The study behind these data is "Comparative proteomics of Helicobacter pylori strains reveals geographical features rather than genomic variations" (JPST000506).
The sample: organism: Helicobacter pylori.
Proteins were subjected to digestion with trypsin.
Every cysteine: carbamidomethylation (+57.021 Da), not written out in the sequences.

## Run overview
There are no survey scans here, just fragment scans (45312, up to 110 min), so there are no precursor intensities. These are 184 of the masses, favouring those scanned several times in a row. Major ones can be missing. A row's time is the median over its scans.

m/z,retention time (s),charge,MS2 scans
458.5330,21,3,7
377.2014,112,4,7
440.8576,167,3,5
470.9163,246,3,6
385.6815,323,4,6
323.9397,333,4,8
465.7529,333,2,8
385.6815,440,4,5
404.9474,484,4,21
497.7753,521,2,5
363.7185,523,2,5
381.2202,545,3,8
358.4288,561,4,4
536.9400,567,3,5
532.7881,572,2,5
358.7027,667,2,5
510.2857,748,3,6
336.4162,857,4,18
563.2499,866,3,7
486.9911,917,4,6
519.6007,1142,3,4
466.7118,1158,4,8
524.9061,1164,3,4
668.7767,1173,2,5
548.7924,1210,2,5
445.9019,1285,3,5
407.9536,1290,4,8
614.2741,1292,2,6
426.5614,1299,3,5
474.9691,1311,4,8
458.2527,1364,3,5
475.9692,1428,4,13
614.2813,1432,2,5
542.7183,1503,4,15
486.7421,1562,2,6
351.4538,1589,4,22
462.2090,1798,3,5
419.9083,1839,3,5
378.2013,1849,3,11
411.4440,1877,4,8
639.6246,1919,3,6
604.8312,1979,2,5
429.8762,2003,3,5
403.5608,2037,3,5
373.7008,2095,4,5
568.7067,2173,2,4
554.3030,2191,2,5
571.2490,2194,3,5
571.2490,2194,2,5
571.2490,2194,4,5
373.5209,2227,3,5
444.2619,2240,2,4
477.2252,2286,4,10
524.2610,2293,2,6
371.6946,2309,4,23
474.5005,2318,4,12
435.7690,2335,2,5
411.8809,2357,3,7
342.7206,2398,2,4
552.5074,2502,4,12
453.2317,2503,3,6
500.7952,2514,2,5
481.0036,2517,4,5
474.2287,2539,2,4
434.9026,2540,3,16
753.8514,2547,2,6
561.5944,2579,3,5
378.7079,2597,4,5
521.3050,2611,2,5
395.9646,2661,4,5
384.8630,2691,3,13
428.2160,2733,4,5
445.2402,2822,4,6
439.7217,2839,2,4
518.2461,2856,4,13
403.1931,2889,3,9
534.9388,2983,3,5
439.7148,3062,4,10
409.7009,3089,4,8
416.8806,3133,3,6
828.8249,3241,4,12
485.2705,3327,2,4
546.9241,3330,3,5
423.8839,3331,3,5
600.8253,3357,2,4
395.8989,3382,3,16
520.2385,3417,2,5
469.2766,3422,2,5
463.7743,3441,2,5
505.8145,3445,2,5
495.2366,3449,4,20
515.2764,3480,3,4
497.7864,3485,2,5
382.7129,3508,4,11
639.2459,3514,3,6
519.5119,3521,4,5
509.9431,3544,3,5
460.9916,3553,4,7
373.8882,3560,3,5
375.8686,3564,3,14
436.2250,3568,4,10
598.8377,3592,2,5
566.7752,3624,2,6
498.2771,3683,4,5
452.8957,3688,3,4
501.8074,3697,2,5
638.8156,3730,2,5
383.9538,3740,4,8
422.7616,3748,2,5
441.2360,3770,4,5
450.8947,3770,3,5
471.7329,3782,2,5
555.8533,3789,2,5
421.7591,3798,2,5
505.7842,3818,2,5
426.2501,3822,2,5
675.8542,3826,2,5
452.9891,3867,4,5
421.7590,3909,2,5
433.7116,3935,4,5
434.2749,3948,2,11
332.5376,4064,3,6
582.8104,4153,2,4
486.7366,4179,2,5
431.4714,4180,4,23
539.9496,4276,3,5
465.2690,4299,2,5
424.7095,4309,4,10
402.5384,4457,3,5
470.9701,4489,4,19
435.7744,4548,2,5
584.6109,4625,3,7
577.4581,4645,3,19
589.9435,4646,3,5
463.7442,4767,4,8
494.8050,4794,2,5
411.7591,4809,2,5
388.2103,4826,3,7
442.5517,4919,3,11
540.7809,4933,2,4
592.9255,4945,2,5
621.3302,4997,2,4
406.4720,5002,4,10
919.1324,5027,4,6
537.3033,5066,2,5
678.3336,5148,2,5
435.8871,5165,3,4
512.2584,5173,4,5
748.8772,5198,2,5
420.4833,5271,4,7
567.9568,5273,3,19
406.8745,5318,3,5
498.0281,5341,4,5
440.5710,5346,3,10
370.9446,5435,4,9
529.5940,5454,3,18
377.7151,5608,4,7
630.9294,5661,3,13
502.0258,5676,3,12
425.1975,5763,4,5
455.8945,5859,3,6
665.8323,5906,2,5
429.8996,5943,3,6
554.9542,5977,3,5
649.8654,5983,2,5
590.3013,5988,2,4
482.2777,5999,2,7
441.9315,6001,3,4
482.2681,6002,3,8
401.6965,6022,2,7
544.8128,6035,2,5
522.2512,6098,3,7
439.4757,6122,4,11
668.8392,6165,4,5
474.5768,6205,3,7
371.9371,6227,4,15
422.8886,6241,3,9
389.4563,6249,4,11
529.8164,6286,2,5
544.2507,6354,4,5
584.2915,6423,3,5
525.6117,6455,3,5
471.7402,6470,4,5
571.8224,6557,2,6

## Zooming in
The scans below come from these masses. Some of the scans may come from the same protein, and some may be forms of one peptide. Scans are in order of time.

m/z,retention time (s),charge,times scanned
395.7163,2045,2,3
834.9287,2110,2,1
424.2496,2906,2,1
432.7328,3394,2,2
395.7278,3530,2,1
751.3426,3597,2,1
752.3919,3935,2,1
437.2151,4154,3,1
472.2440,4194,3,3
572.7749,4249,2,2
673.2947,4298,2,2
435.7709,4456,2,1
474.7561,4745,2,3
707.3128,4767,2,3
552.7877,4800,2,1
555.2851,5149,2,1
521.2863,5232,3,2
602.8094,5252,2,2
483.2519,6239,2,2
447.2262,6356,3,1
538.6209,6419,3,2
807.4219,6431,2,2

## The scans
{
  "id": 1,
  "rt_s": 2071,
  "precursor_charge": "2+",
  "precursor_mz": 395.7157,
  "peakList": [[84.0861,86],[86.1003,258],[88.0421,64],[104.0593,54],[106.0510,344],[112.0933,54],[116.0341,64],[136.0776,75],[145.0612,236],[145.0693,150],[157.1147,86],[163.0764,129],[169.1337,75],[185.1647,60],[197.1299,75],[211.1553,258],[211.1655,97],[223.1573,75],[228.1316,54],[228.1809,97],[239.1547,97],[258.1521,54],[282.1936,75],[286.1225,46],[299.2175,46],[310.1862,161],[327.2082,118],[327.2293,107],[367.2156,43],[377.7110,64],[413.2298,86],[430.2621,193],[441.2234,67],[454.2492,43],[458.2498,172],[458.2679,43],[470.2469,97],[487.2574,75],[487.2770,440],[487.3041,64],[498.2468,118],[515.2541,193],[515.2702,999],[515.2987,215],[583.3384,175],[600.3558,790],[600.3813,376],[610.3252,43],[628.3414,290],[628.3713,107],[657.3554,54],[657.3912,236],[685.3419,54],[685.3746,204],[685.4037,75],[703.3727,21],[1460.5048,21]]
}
Assigned peaks: 106.0510 y1 +S; 327.2082 b3 +RVA; 458.2498 b4 +M; 515.2702 b5 +G; 628.3414 b6 +L; 685.3746 b7 +G; 145.0612 y2-H2O; 239.1547 b2-NH3; 310.1862 b3-NH3; 441.2234 b4-NH3; 498.2468 b5-NH3; 228.1809 a2; 299.2175 a3; 487.2770 a5; 600.3558 a6; 228.1316 int GLG
Sequence: RVAMGLGS [very high, 98%]
From: ATP F0F1 synthase subunit B (DB721_05910, A0A2T6SUK7)

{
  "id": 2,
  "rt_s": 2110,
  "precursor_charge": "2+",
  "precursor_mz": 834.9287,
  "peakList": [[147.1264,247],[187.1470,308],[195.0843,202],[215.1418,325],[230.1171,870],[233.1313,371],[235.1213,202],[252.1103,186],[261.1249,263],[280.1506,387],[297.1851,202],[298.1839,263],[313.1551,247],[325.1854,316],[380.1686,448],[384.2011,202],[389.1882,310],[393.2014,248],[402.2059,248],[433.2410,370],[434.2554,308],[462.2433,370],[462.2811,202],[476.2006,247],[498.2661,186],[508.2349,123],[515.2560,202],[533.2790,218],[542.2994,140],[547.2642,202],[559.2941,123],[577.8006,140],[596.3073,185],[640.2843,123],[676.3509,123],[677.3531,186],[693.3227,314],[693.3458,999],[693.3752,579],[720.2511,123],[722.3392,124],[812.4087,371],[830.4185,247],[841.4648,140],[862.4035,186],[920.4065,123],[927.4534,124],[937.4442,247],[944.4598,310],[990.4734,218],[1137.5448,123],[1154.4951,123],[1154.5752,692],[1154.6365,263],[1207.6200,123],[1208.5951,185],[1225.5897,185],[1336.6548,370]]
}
Assigned peaks: 433.2410 y4; 596.3073 y5 +Y; 693.3458 y6 +P; 830.4185 y7 +H; 944.4598 y8 +N; 1154.5752 y10 +PI; 577.8006 y10 2+; 677.3531 y12 2+ +QA; 215.1418 b2 +LT; 812.4087 y7-H2O; 1207.6200 y11-H2O; 1208.5951 y11-NH3; 1336.6548 y12-NH3; 187.1470 a2; 325.1854 int PIN; 462.2433 int PINH
Sequence: LTTQAPINHPYQSAK [very high, 99%]
From: Phenylalanine--tRNA ligase beta subunit (pheT, A0AAE7P5K8)

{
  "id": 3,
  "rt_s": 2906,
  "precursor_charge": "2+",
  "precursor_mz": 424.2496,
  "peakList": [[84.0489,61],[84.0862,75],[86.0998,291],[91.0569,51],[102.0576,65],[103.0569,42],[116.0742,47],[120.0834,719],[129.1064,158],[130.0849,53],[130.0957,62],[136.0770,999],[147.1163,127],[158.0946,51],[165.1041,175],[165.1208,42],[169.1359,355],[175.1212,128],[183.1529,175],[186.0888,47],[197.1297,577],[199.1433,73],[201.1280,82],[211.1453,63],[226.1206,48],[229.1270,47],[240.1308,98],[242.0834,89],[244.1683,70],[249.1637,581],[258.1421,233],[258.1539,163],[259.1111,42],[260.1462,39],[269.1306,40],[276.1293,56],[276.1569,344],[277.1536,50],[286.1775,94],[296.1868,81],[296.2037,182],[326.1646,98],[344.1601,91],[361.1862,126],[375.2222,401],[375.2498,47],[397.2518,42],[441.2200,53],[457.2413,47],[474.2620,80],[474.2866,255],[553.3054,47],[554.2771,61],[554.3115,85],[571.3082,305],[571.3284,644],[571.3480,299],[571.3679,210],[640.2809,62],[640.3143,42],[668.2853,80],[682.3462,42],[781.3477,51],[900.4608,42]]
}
Assigned peaks: 276.1569 y2 +EK; 375.2222 y3 +V; 474.2866 y4 +V; 571.3480 y5 +P; 286.1775 y5 2+; 277.1536 b2 +LY; 130.0849 y1-NH3; 258.1421 y2-H2O; 554.3115 y5-NH3; 249.1637 a2; 136.0770 imm. Y
Sequence: LYPVVEK [low, 50%]
From: Plasminogen-binding protein PgbB (pgbB, O25534), if the peptide is right

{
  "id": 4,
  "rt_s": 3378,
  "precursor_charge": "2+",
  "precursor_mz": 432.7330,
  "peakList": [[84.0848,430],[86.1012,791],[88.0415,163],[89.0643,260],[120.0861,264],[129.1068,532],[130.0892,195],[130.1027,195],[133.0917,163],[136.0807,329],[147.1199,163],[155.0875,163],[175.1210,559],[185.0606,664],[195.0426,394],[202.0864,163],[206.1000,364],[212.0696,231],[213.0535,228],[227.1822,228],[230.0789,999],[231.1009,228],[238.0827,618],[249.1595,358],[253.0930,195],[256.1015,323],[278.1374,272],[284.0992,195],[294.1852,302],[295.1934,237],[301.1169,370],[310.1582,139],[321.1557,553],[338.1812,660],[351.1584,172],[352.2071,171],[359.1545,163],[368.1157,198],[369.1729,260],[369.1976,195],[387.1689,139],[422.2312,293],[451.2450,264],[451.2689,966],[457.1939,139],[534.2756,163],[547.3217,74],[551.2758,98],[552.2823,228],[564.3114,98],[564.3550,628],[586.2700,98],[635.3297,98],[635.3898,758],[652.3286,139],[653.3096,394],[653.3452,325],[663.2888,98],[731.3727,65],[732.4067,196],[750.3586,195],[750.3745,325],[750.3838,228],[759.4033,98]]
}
Assigned peaks: 175.1210 y1 +R; 338.1812 y2 +Y; 451.2689 y3 +I; 564.3550 y4 +L; 635.3898 y5 +A; 230.0789 b2 +DN; 301.1169 b3 +A; 321.1557 y2-NH3; 547.3217 y4-NH3; 732.4067 y6-NH3; 212.0696 b2-H2O; 213.0535 b2-NH3; 88.0415 a1; 202.0864 a2
Sequence: DNALIYR [very high, 99%]
From: Phenylalanine--tRNA ligase beta subunit (pheT, A0AAE7P5K8)

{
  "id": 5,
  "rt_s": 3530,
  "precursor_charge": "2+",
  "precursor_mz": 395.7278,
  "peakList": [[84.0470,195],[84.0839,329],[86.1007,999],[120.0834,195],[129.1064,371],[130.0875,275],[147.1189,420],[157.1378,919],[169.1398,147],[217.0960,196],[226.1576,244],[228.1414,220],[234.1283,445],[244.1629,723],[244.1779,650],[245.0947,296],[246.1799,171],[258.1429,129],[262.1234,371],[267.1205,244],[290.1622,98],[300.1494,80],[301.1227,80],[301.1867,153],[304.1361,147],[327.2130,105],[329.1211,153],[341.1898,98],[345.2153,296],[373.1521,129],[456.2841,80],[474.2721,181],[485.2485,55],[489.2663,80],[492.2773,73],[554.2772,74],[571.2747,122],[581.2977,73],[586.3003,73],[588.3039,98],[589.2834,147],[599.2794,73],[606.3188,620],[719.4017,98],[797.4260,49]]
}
Assigned peaks: 244.1629 y2 +PK; 492.2773 y4 +FT; 606.3188 y5 +N; 719.4017 y6 +L; 130.0875 y1-NH3; 588.3039 y5-H2O
Sequence: ALNFTPK [very high, 99%]
From: Phenylalanine--tRNA ligase beta subunit (pheT, A0AAE7P5K8)

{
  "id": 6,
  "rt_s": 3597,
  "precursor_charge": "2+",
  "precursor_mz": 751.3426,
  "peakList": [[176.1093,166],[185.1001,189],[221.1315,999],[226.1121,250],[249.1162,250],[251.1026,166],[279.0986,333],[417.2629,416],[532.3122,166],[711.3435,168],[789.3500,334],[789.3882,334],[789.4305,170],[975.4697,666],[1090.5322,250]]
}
Assigned peaks: 417.2629 y3 +NKR; 789.3882 y6 +QDE; 975.4697 y8 +SV; 1090.5322 y9 +D; 221.1315 a2; 251.1026 int YD-CO; 279.0986 int YD
Sequence: TFYDSVQDENKR [high, 90%]
From: ParA family protein (F7218_06270, A0A1Q2PBS4)

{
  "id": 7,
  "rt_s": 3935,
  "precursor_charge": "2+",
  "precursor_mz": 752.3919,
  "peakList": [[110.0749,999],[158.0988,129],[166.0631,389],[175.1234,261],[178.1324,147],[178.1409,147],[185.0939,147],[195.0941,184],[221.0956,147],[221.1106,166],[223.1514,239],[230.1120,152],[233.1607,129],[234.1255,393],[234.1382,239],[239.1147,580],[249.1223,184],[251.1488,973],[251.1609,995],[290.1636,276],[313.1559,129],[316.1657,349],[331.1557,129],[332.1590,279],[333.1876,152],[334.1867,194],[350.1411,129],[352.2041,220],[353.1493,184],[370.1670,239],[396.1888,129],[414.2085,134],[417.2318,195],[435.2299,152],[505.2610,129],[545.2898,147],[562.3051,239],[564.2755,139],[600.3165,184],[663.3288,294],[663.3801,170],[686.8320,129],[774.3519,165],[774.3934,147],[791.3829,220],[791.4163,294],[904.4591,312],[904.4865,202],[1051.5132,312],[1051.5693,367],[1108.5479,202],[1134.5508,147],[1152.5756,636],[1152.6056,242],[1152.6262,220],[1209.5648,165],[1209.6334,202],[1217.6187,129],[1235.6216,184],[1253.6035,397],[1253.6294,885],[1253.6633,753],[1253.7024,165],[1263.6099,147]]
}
Assigned peaks: 333.1876 y3 +TGR; 562.3051 y6 +GTA; 663.3288 y7 +T; 791.4163 y8 +Q; 904.4865 y9 +I; 1051.5693 y10 +F; 1152.6056 y11 +T; 1253.6633 y12 +T; 251.1488 b2 +IH; 352.2041 b3 +T; 600.3165 b5 +TF; 316.1657 y3-NH3; 1235.6216 y12-H2O; 334.1867 b3-H2O; 435.2299 b4-H2O; 223.1514 a2
Sequence: IHTTFIQTGTATGR [very high, 99%]
From: DNA polymerase I (polA, P56105)

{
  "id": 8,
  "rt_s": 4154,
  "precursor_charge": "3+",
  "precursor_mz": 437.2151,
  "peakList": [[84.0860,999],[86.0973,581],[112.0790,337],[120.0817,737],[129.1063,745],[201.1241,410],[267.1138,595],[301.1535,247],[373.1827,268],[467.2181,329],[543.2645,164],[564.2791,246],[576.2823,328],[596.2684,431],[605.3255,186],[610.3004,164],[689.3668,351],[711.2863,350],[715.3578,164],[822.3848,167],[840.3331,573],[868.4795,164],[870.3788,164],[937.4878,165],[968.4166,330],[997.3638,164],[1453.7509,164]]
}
Assigned peaks: 467.2181 y3 +YER; 596.2684 y4 +E; 711.2863 y5 +D; 840.3331 y6 +E; 968.4166 y7 +K; 201.1241 a2; 86.0973 imm. L/I
Sequence: LDLKEDEYER [very high, 99%]
From: DNA repair protein RecN (recN, O25943)

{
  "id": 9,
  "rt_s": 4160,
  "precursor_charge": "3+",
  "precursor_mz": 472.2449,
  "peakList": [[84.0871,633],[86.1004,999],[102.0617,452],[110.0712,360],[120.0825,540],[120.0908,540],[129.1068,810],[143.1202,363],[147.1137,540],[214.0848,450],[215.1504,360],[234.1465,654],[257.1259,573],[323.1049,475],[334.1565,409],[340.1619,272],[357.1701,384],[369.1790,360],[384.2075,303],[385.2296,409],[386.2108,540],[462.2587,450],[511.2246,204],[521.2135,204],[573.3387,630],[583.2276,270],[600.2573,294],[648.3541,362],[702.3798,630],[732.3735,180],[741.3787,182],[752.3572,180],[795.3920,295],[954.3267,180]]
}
Assigned peaks: 147.1137 y1 +K; 573.3387 y5; 702.3798 y6 +E; 357.1701 b3 +LEN; 600.2573 b5 +NE; 386.2108 y3-NH3; 583.2276 b5-NH3
Sequence: LENNELEAVQQK [high, 90%]
From: ATP F0F1 synthase subunit delta (HK440_06300, A0AAE7DVF9)

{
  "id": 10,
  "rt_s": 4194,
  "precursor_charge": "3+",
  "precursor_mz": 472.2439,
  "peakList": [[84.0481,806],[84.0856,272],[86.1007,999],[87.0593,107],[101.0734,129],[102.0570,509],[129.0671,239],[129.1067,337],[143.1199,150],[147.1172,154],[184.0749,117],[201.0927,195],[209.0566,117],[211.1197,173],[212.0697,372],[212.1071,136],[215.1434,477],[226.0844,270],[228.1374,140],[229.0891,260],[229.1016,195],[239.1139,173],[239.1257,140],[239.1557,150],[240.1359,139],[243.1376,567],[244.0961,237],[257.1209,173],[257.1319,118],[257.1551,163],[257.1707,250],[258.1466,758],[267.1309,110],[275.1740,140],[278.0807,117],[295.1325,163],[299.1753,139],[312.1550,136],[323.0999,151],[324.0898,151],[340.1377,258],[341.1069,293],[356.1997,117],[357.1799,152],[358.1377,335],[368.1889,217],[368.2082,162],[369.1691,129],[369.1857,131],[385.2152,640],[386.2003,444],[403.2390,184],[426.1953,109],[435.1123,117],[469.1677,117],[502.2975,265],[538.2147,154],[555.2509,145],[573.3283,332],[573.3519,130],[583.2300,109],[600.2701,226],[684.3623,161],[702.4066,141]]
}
The same precursor as scan 9. Recurring here: scan 9's b3, b5 and y5.
Assigned peaks: 275.1740 y2 +QK; 403.2390 y3 +Q; 502.2975 y4 +V; 573.3283 y5 +A; 243.1376 b2 +LE; 357.1799 b3 +N; 600.2701 b5 +NE; 258.1466 y2-NH3; 386.2003 y3-NH3; 684.3623 y6-H2O; 583.2300 b5-NH3; 215.1434 a2; 299.1753 int AVQ; 358.1377 int ENN; 101.0734 imm. Q; 102.0570 imm. E
Sequence: LENNELEAVQQK [very high, 99%]
From: ATP F0F1 synthase subunit delta (HK440_06300, A0AAE7DVF9)

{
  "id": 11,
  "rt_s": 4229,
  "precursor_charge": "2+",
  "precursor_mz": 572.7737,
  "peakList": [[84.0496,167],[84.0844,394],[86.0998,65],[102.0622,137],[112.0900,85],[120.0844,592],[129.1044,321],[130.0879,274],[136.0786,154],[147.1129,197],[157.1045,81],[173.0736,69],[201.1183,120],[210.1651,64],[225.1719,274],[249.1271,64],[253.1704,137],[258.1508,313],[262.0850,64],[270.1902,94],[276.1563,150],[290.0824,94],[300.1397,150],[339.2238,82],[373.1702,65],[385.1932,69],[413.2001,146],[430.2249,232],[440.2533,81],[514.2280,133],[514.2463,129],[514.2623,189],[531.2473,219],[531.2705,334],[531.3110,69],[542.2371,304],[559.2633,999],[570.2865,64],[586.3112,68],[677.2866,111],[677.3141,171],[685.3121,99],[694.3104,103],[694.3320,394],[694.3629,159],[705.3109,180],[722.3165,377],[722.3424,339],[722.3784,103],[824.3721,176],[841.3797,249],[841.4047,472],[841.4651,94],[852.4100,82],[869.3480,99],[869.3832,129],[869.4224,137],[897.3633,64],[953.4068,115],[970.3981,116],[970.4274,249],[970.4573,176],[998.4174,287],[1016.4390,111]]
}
Assigned peaks: 147.1129 y1 +K; 276.1563 y2 +E; 270.1902 b2 +RL; 430.2249 b3 +C; 559.2633 b4 +E; 722.3165 b5 +Y; 869.3832 b6 +F; 130.0879 y1-NH3; 970.4274 y7-H2O; 253.1704 b2-NH3; 413.2001 b3-NH3; 542.2371 b4-NH3; 705.3109 b5-NH3; 531.2705 a4; 694.3320 a5; 841.4047 a6; 136.0786 imm. Y
Sequence: RLCEYFEK [very high, 98%]
From: DNA polymerase I (polA, P56105)

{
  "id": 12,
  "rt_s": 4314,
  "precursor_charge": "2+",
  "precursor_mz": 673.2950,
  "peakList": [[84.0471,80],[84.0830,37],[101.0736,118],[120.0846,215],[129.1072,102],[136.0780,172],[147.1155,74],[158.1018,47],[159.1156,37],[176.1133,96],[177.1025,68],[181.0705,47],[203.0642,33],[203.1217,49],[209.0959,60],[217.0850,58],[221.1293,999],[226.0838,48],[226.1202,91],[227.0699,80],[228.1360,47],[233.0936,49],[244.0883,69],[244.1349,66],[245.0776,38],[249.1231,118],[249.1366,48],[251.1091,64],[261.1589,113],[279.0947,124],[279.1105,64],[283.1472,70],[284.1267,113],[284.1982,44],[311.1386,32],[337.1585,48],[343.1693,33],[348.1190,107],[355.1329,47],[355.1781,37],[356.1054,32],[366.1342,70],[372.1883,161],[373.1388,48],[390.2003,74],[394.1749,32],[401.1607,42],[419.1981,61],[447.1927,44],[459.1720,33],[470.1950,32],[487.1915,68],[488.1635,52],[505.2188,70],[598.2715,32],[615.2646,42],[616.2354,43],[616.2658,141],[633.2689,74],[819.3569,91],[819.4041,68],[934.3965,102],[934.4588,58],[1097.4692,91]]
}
Assigned peaks: 147.1155 y1 +K; 261.1589 y2 +N; 390.2003 y3 +E; 505.2188 y4 +D; 934.3965 y8; 1097.4692 y9 +Y; 249.1231 b2 +TF; 372.1883 y3-H2O; 615.2646 y5-H2O; 616.2658 y5-NH3; 394.1749 b3-H2O; 221.1293 a2; 203.0642 int DS; 228.1360 int VQ; 245.0776 int DE; 279.0947 int YD; 311.1386 int FY; 136.0780 imm. Y
Sequence: TFYDSVQDENK [very high, 99%]
From: ParA family protein (F7218_06270, A0A1Q2PBS4)

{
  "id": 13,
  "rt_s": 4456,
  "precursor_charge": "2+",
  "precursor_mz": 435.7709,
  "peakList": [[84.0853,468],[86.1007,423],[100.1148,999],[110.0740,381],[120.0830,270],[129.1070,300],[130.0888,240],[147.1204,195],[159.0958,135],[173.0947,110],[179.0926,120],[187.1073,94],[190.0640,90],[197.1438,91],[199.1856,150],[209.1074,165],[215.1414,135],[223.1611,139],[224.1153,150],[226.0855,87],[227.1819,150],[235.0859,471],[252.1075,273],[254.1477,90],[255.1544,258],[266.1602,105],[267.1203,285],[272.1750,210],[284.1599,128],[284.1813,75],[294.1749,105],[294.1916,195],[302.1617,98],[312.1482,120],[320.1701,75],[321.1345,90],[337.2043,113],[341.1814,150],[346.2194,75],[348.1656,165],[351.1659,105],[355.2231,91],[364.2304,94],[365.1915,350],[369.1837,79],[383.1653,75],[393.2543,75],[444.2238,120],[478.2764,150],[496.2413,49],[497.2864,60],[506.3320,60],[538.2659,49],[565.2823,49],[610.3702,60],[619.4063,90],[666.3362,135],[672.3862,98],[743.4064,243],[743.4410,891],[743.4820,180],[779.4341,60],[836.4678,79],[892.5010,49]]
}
Assigned peaks: 393.2543 y3 +VFK; 506.3320 y4 +L; 619.4063 y5 +I; 252.1075 b2 +NH; 365.1915 b3 +I; 478.2764 b4 +L; 130.0888 y1-NH3; 235.0859 b2-NH3; 348.1656 b3-NH3; 224.1153 a2; 364.2304 int HIL; 120.0830 imm. F
Sequence: NHILVFK [moderate, 80%]
From: DNA repair protein RecN (recN, O25943), if the peptide is right

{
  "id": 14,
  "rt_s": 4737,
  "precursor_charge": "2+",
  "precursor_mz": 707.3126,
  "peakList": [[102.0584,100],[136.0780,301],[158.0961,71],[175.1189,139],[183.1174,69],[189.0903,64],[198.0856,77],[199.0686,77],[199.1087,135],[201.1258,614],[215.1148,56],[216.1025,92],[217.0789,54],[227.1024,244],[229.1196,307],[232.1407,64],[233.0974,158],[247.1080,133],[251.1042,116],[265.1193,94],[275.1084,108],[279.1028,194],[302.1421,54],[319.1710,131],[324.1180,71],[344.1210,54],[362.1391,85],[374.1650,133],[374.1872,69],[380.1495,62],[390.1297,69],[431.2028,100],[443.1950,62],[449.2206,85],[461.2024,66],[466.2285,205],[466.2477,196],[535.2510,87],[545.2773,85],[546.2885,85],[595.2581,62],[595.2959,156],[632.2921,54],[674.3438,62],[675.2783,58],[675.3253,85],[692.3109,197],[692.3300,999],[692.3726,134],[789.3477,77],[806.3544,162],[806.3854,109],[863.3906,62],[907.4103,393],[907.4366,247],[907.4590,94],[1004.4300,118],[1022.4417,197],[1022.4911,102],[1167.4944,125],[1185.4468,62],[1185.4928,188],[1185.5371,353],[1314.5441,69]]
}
Assigned peaks: 175.1189 y1 +R; 232.1407 y2 +G; 319.1710 y3 +S; 466.2477 y4 +F; 692.3300 y6 +PE; 806.3854 y7 +N; 907.4366 y8 +T; 1022.4417 y9 +D; 1185.5371 y10 +Y; 1314.5441 y11 +E; 229.1196 b2 +VE; 215.1148 y2-NH3; 302.1421 y3-NH3; 449.2206 y4-NH3; 789.3477 y7-NH3; 1004.4300 y9-H2O; 1167.4944 y10-H2O; 374.1650 b3-H2O; 201.1258 a2; 199.1087 int PE-CO; 227.1024 int PE; 461.2024 int PEFS; 136.0780 imm. Y
Sequence: VEYDTNPEFSGR [very high, 99%]
From: Outer membrane beta-barrel protein HofC (hofC, A0A0T6M6C4)

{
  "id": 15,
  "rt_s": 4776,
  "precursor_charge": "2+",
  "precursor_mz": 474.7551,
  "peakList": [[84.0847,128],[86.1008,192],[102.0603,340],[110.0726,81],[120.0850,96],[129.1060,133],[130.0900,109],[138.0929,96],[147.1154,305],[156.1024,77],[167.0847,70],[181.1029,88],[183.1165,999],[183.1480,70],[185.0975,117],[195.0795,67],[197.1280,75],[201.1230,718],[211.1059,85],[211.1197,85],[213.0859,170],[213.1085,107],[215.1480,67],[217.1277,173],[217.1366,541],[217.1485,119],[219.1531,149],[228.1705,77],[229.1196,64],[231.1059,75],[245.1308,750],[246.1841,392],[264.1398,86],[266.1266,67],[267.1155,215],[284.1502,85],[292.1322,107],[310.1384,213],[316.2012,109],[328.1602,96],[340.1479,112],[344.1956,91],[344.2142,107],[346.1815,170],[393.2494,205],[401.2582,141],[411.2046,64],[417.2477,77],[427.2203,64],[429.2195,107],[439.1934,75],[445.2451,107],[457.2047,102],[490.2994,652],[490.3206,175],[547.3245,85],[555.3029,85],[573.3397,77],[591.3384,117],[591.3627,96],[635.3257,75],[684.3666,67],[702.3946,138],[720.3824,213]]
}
Assigned peaks: 147.1154 y1 +K; 246.1841 y2 +V; 393.2494 y3 +F; 490.2994 y4 +P; 591.3384 y5 +T; 720.3824 y6 +E; 229.1196 b2 +EV; 228.1705 y2-H2O; 573.3397 y5-H2O; 702.3946 y6-H2O; 211.1059 b2-H2O; 340.1479 b3-H2O; 201.1230 a2; 344.1956 int PFV; 427.2203 int VETP; 445.2451 int TPFV
Sequence: EVETPFVK [high, 85%] or DIETPFVK [very low, 15%]
From: a variant or close relative of DNA polymerase I (polA, P56105)

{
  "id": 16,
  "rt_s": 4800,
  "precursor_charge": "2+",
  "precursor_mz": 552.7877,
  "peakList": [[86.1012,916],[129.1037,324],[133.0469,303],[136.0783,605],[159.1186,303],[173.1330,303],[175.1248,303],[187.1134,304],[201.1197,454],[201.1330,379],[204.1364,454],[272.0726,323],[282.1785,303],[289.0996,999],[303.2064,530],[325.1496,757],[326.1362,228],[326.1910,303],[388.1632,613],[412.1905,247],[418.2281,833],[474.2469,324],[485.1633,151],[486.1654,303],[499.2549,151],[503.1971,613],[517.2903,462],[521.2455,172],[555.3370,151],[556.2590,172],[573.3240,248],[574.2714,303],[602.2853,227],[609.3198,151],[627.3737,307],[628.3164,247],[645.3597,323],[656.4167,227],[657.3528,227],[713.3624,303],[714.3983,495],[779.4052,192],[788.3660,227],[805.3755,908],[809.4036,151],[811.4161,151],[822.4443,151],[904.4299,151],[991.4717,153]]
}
Assigned peaks: 204.1364 y2 +GK; 303.2064 y3 +V; 418.2281 y4 +D; 517.2903 y5 +V; 645.3597 y6 +Q; 805.3755 y7 +C; 904.4299 y8 +V; 991.4717 y9 +S; 201.1197 b2 +LS; 628.3164 y6-NH3; 788.3660 y7-NH3; 282.1785 b3-H2O; 388.1632 int VCQ
Sequence: LSVCQVDVGK [very high, 99%]
From: a variant or close relative of Phenylalanine--tRNA ligase beta subunit (pheT, A0AAE7P5K8)

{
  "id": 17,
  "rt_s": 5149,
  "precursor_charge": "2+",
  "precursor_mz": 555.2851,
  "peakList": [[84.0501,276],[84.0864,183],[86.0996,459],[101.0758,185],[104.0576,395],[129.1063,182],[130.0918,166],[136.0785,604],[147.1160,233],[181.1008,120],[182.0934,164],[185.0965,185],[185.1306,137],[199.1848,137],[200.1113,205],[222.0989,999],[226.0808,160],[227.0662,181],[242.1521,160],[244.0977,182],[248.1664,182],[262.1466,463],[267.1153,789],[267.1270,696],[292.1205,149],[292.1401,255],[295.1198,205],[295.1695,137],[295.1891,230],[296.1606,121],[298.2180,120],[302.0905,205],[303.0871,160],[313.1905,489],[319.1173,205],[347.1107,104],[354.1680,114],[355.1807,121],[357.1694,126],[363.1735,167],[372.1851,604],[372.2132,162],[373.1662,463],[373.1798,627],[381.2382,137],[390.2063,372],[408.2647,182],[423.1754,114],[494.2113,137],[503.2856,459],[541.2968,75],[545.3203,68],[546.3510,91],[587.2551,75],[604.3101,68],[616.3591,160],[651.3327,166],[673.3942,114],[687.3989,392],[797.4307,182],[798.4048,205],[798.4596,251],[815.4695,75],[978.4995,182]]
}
Assigned peaks: 147.1160 y1 +K; 262.1466 y2 +D; 390.2063 y3 +Q; 503.2856 y4 +I; 616.3591 y5 +L; 687.3989 y6 +A; 815.4695 y7 +Q; 423.1754 b3 +MYQ; 494.2113 b4 +A; 372.1851 y3-H2O; 373.1662 y3-NH3; 267.1153 a2; 313.1905 int QAL; 86.0996 imm. L/I; 136.0785 imm. Y
Sequence: MYQALIQDK [very high, 99%]
From: a variant or close relative of DNA polymerase I (polA, P56105)

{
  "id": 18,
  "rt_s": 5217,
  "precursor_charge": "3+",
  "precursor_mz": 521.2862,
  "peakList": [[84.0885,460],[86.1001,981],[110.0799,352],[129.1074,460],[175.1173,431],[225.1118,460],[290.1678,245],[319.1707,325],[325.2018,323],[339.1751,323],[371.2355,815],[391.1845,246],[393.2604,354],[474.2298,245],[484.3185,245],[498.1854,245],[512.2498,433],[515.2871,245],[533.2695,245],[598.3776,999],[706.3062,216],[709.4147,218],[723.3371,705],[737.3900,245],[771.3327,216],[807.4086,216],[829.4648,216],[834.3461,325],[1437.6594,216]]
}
Assigned peaks: 175.1173 y1 +R; 371.2355 y3 +PV; 484.3185 y4 +I; 598.3776 y5 +N; 512.2498 b5; 723.3371 b7 +PN; 706.3062 b7-NH3; 474.2298 b9-NH3 2+; 515.2871 precursor-H2O 3+
Sequence: LSSHSPNLQNIPVR [high, 90%]
From: DNA polymerase I (polA, P56105)

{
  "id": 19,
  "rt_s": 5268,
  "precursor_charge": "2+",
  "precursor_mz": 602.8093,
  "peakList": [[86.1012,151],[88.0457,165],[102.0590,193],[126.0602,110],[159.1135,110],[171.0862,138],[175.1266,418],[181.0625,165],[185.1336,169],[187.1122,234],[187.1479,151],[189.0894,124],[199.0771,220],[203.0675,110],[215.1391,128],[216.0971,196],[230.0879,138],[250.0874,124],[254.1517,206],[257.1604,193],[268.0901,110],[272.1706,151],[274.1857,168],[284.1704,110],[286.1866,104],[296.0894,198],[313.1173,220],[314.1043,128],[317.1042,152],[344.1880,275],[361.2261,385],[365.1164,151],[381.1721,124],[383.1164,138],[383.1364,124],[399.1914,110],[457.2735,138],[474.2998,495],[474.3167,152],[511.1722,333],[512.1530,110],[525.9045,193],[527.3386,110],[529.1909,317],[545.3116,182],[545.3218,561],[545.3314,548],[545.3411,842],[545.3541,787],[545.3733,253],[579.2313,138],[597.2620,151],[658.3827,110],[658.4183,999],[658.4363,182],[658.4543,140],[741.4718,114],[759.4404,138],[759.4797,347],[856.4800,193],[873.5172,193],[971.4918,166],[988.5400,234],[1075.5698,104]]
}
Assigned peaks: 274.1857 y2 +VR; 361.2261 y3 +S; 474.2998 y4 +L; 545.3411 y5 +A; 658.4183 y6 +I; 759.4797 y7 +T; 873.5172 y8 +N; 988.5400 y9 +D; 1075.5698 y10 +S; 257.1604 y2-NH3; 344.1880 y3-NH3; 457.2735 y4-NH3; 527.3386 y5-H2O; 741.4718 y7-H2O; 856.4800 y8-NH3; 314.1043 b3-H2O; 529.1909 b5-H2O; 189.0894 a2
Sequence: ESDNTIALSVR [very high, 99%]
From: Phenylalanine--tRNA ligase beta subunit (pheT, A0AAE7P5K8)

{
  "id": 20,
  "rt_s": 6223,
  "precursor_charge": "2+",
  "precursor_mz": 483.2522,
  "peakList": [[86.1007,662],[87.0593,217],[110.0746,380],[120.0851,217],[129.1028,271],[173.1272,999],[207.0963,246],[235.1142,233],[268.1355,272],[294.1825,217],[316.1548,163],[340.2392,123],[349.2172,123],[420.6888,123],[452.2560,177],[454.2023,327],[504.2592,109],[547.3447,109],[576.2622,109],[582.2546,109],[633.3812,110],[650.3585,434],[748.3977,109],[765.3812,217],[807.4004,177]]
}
Assigned peaks: 294.1825 y2 +FK; 452.2560 y4 +SA; 650.3585 y6 +PT; 765.3812 y7 +D; 316.1548 b3 +SID; 129.1028 y1-H2O; 173.1272 a2; 120.0851 imm. F
Sequence: SIDPTSAFK [very high, 99%]
From: tRNA dimethylallyltransferase (miaA, A0AAE7APZ6)

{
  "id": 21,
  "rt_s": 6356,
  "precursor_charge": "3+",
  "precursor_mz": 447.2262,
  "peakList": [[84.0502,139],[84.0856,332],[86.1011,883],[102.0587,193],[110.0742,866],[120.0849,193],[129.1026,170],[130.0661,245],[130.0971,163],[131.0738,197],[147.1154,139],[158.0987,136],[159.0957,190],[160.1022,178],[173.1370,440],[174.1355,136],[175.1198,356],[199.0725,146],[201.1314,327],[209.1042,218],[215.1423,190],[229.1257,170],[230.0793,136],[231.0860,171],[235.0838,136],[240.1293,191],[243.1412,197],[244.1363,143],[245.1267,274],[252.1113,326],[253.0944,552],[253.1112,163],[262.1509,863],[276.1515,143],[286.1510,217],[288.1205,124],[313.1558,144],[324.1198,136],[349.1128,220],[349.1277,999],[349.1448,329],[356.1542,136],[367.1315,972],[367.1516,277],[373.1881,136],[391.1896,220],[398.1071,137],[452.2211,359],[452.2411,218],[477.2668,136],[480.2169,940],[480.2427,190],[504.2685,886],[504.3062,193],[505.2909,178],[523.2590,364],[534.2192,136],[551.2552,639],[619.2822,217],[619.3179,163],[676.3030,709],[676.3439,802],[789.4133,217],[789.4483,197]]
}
Assigned peaks: 175.1198 y1 +R; 262.1509 y2 +S; 391.1896 y3 +E; 504.2685 y4 +L; 789.4133 y7 +IGD; 253.0944 b2 +HD; 367.1315 b3 +N; 480.2169 b4 +L; 551.2552 b5 +A; 244.1363 y2-H2O; 245.1267 y2-NH3; 373.1881 y3-H2O; 235.0838 b2-H2O; 349.1277 b3-H2O; 452.2211 a4; 523.2590 a5; 110.0742 imm. H
Sequence: HDNLAIGDLESR [very high, 99%]
From: Laminin subunit alpha-2 (HPATCC43504_01246, A0AAD1DCC2)

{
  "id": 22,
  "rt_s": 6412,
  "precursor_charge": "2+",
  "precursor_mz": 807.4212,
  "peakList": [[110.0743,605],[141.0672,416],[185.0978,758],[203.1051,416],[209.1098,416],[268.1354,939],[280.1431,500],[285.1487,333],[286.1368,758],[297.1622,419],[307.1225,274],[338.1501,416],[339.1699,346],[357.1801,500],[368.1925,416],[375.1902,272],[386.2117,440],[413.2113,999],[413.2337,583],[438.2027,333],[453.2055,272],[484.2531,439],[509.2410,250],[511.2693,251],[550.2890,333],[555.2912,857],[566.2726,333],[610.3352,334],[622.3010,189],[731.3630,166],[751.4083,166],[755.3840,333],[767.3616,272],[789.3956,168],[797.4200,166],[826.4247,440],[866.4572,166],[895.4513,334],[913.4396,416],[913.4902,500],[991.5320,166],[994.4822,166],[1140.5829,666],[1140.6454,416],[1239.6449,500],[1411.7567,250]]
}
Assigned peaks: 413.2113 y3 +HEK; 484.2531 y4 +A; 555.2912 y5 +A; 913.4902 y9; 1140.5829 y11 +NL; 1239.6449 y12 +V; 1411.7567 y14 +TA; 203.1051 b2 +TT; 375.1902 b4 +TA; 895.4513 y9-H2O; 286.1368 b3-H2O; 357.1801 b4-H2O; 280.1431 int AAH; 338.1501 int AHE
Sequence: TTTAVNLSASLAAHEK [high, 90%]
From: a variant or close relative of ParA family protein (F7218_06270, A0A1Q2PBS4)

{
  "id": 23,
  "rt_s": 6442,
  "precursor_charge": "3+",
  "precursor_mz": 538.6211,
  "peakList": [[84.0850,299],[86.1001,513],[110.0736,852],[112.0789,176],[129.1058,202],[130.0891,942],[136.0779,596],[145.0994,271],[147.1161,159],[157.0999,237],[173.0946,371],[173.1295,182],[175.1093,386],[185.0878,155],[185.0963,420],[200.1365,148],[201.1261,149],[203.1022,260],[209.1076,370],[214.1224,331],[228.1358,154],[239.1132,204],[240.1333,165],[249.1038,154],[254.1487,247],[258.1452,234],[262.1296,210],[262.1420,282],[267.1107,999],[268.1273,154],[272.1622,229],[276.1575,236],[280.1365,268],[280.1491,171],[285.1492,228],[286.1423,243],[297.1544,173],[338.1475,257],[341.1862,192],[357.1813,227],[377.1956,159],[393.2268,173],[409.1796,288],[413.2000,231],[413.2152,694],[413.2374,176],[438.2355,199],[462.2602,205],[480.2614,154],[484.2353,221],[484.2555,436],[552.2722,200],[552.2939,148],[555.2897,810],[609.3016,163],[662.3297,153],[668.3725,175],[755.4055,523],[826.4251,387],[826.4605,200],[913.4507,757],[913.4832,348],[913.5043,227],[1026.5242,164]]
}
The same neutral mass as scan 22, at another charge and at about the same time. Recurring here: that scan's b2, y3, y4, y5 and y9.
Assigned peaks: 276.1575 y2 +EK; 413.2152 y3 +H; 484.2555 y4 +A; 555.2897 y5 +A; 668.3725 y6 +L; 755.4055 y7 +S; 913.4832 y9 +SA; 203.1022 b2 +TT; 258.1452 y2-H2O; 286.1423 b3-H2O; 357.1813 b4-H2O; 175.1093 a2; 254.1487 int TAV-H2O; 272.1622 int TAV; 338.1475 int AHE; 393.2268 int LAAH; 110.0736 imm. H
Sequence: TTTAVNLSASLAAHEK [very high, 99%]
From: a variant or close relative of ParA family protein (F7218_06270, A0A1Q2PBS4)

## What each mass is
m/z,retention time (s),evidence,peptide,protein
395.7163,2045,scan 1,RVAMGLGS,ATP F0F1 synthase subunit B (A0A2T6SUK7)
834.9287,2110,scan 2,LTTQAPINHPYQSAK,pheT
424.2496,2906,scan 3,LYPVVEK (uncertain),"pgbB, if the peptide is right"
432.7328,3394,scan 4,DNALIYR,pheT
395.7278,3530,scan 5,ALNFTPK,pheT
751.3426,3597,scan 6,TFYDSVQDENKR,ParA family protein (A0A1Q2PBS4)
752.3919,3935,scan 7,IHTTFIQTGTATGR,polA
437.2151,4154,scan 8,LDLKEDEYER,recN
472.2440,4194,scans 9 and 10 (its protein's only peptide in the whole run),LENNELEAVQQK,ATP F0F1 synthase subunit delta (A0AAE7DVF9) (rests on one peptide)
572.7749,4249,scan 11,RLCEYFEK,polA
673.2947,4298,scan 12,TFYDSVQDENK,ParA family protein (A0A1Q2PBS4)
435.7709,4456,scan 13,NHILVFK (uncertain),"recN, if the peptide is right"
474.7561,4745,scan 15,EVETPFVK,a variant or close relative of polA
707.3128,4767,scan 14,VEYDTNPEFSGR,hofC
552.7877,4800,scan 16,LSVCQVDVGK,a variant or close relative of pheT
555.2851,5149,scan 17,MYQALIQDK,a variant or close relative of polA
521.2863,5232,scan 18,LSSHSPNLQNIPVR,polA
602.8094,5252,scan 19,ESDNTIALSVR,pheT
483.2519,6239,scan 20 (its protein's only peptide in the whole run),SIDPTSAFK,miaA (rests on one peptide)
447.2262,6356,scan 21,HDNLAIGDLESR,Laminin subunit alpha-2 (A0AAD1DCC2)
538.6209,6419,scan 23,TTTAVNLSASLAAHEK,a variant or close relative of ParA family protein (A0A1Q2PBS4)
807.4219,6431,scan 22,TTTAVNLSASLAAHEK,a variant or close relative of ParA family protein (A0A1Q2PBS4)

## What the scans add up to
- Scans 2, 4, 5, 16 and 19: 5 peptides of Phenylalanine--tRNA ligase beta subunit (pheT, A0AAE7P5K8) or of its close relatives.
- Scans 6, 12, 22 and 23: 3 peptides of ParA family protein (F7218_06270, A0A1Q2PBS4) or of its close relatives.
- Scans 7, 11, 15, 17 and 18: 5 peptides of DNA polymerase I (polA, P56105) or of its close relatives.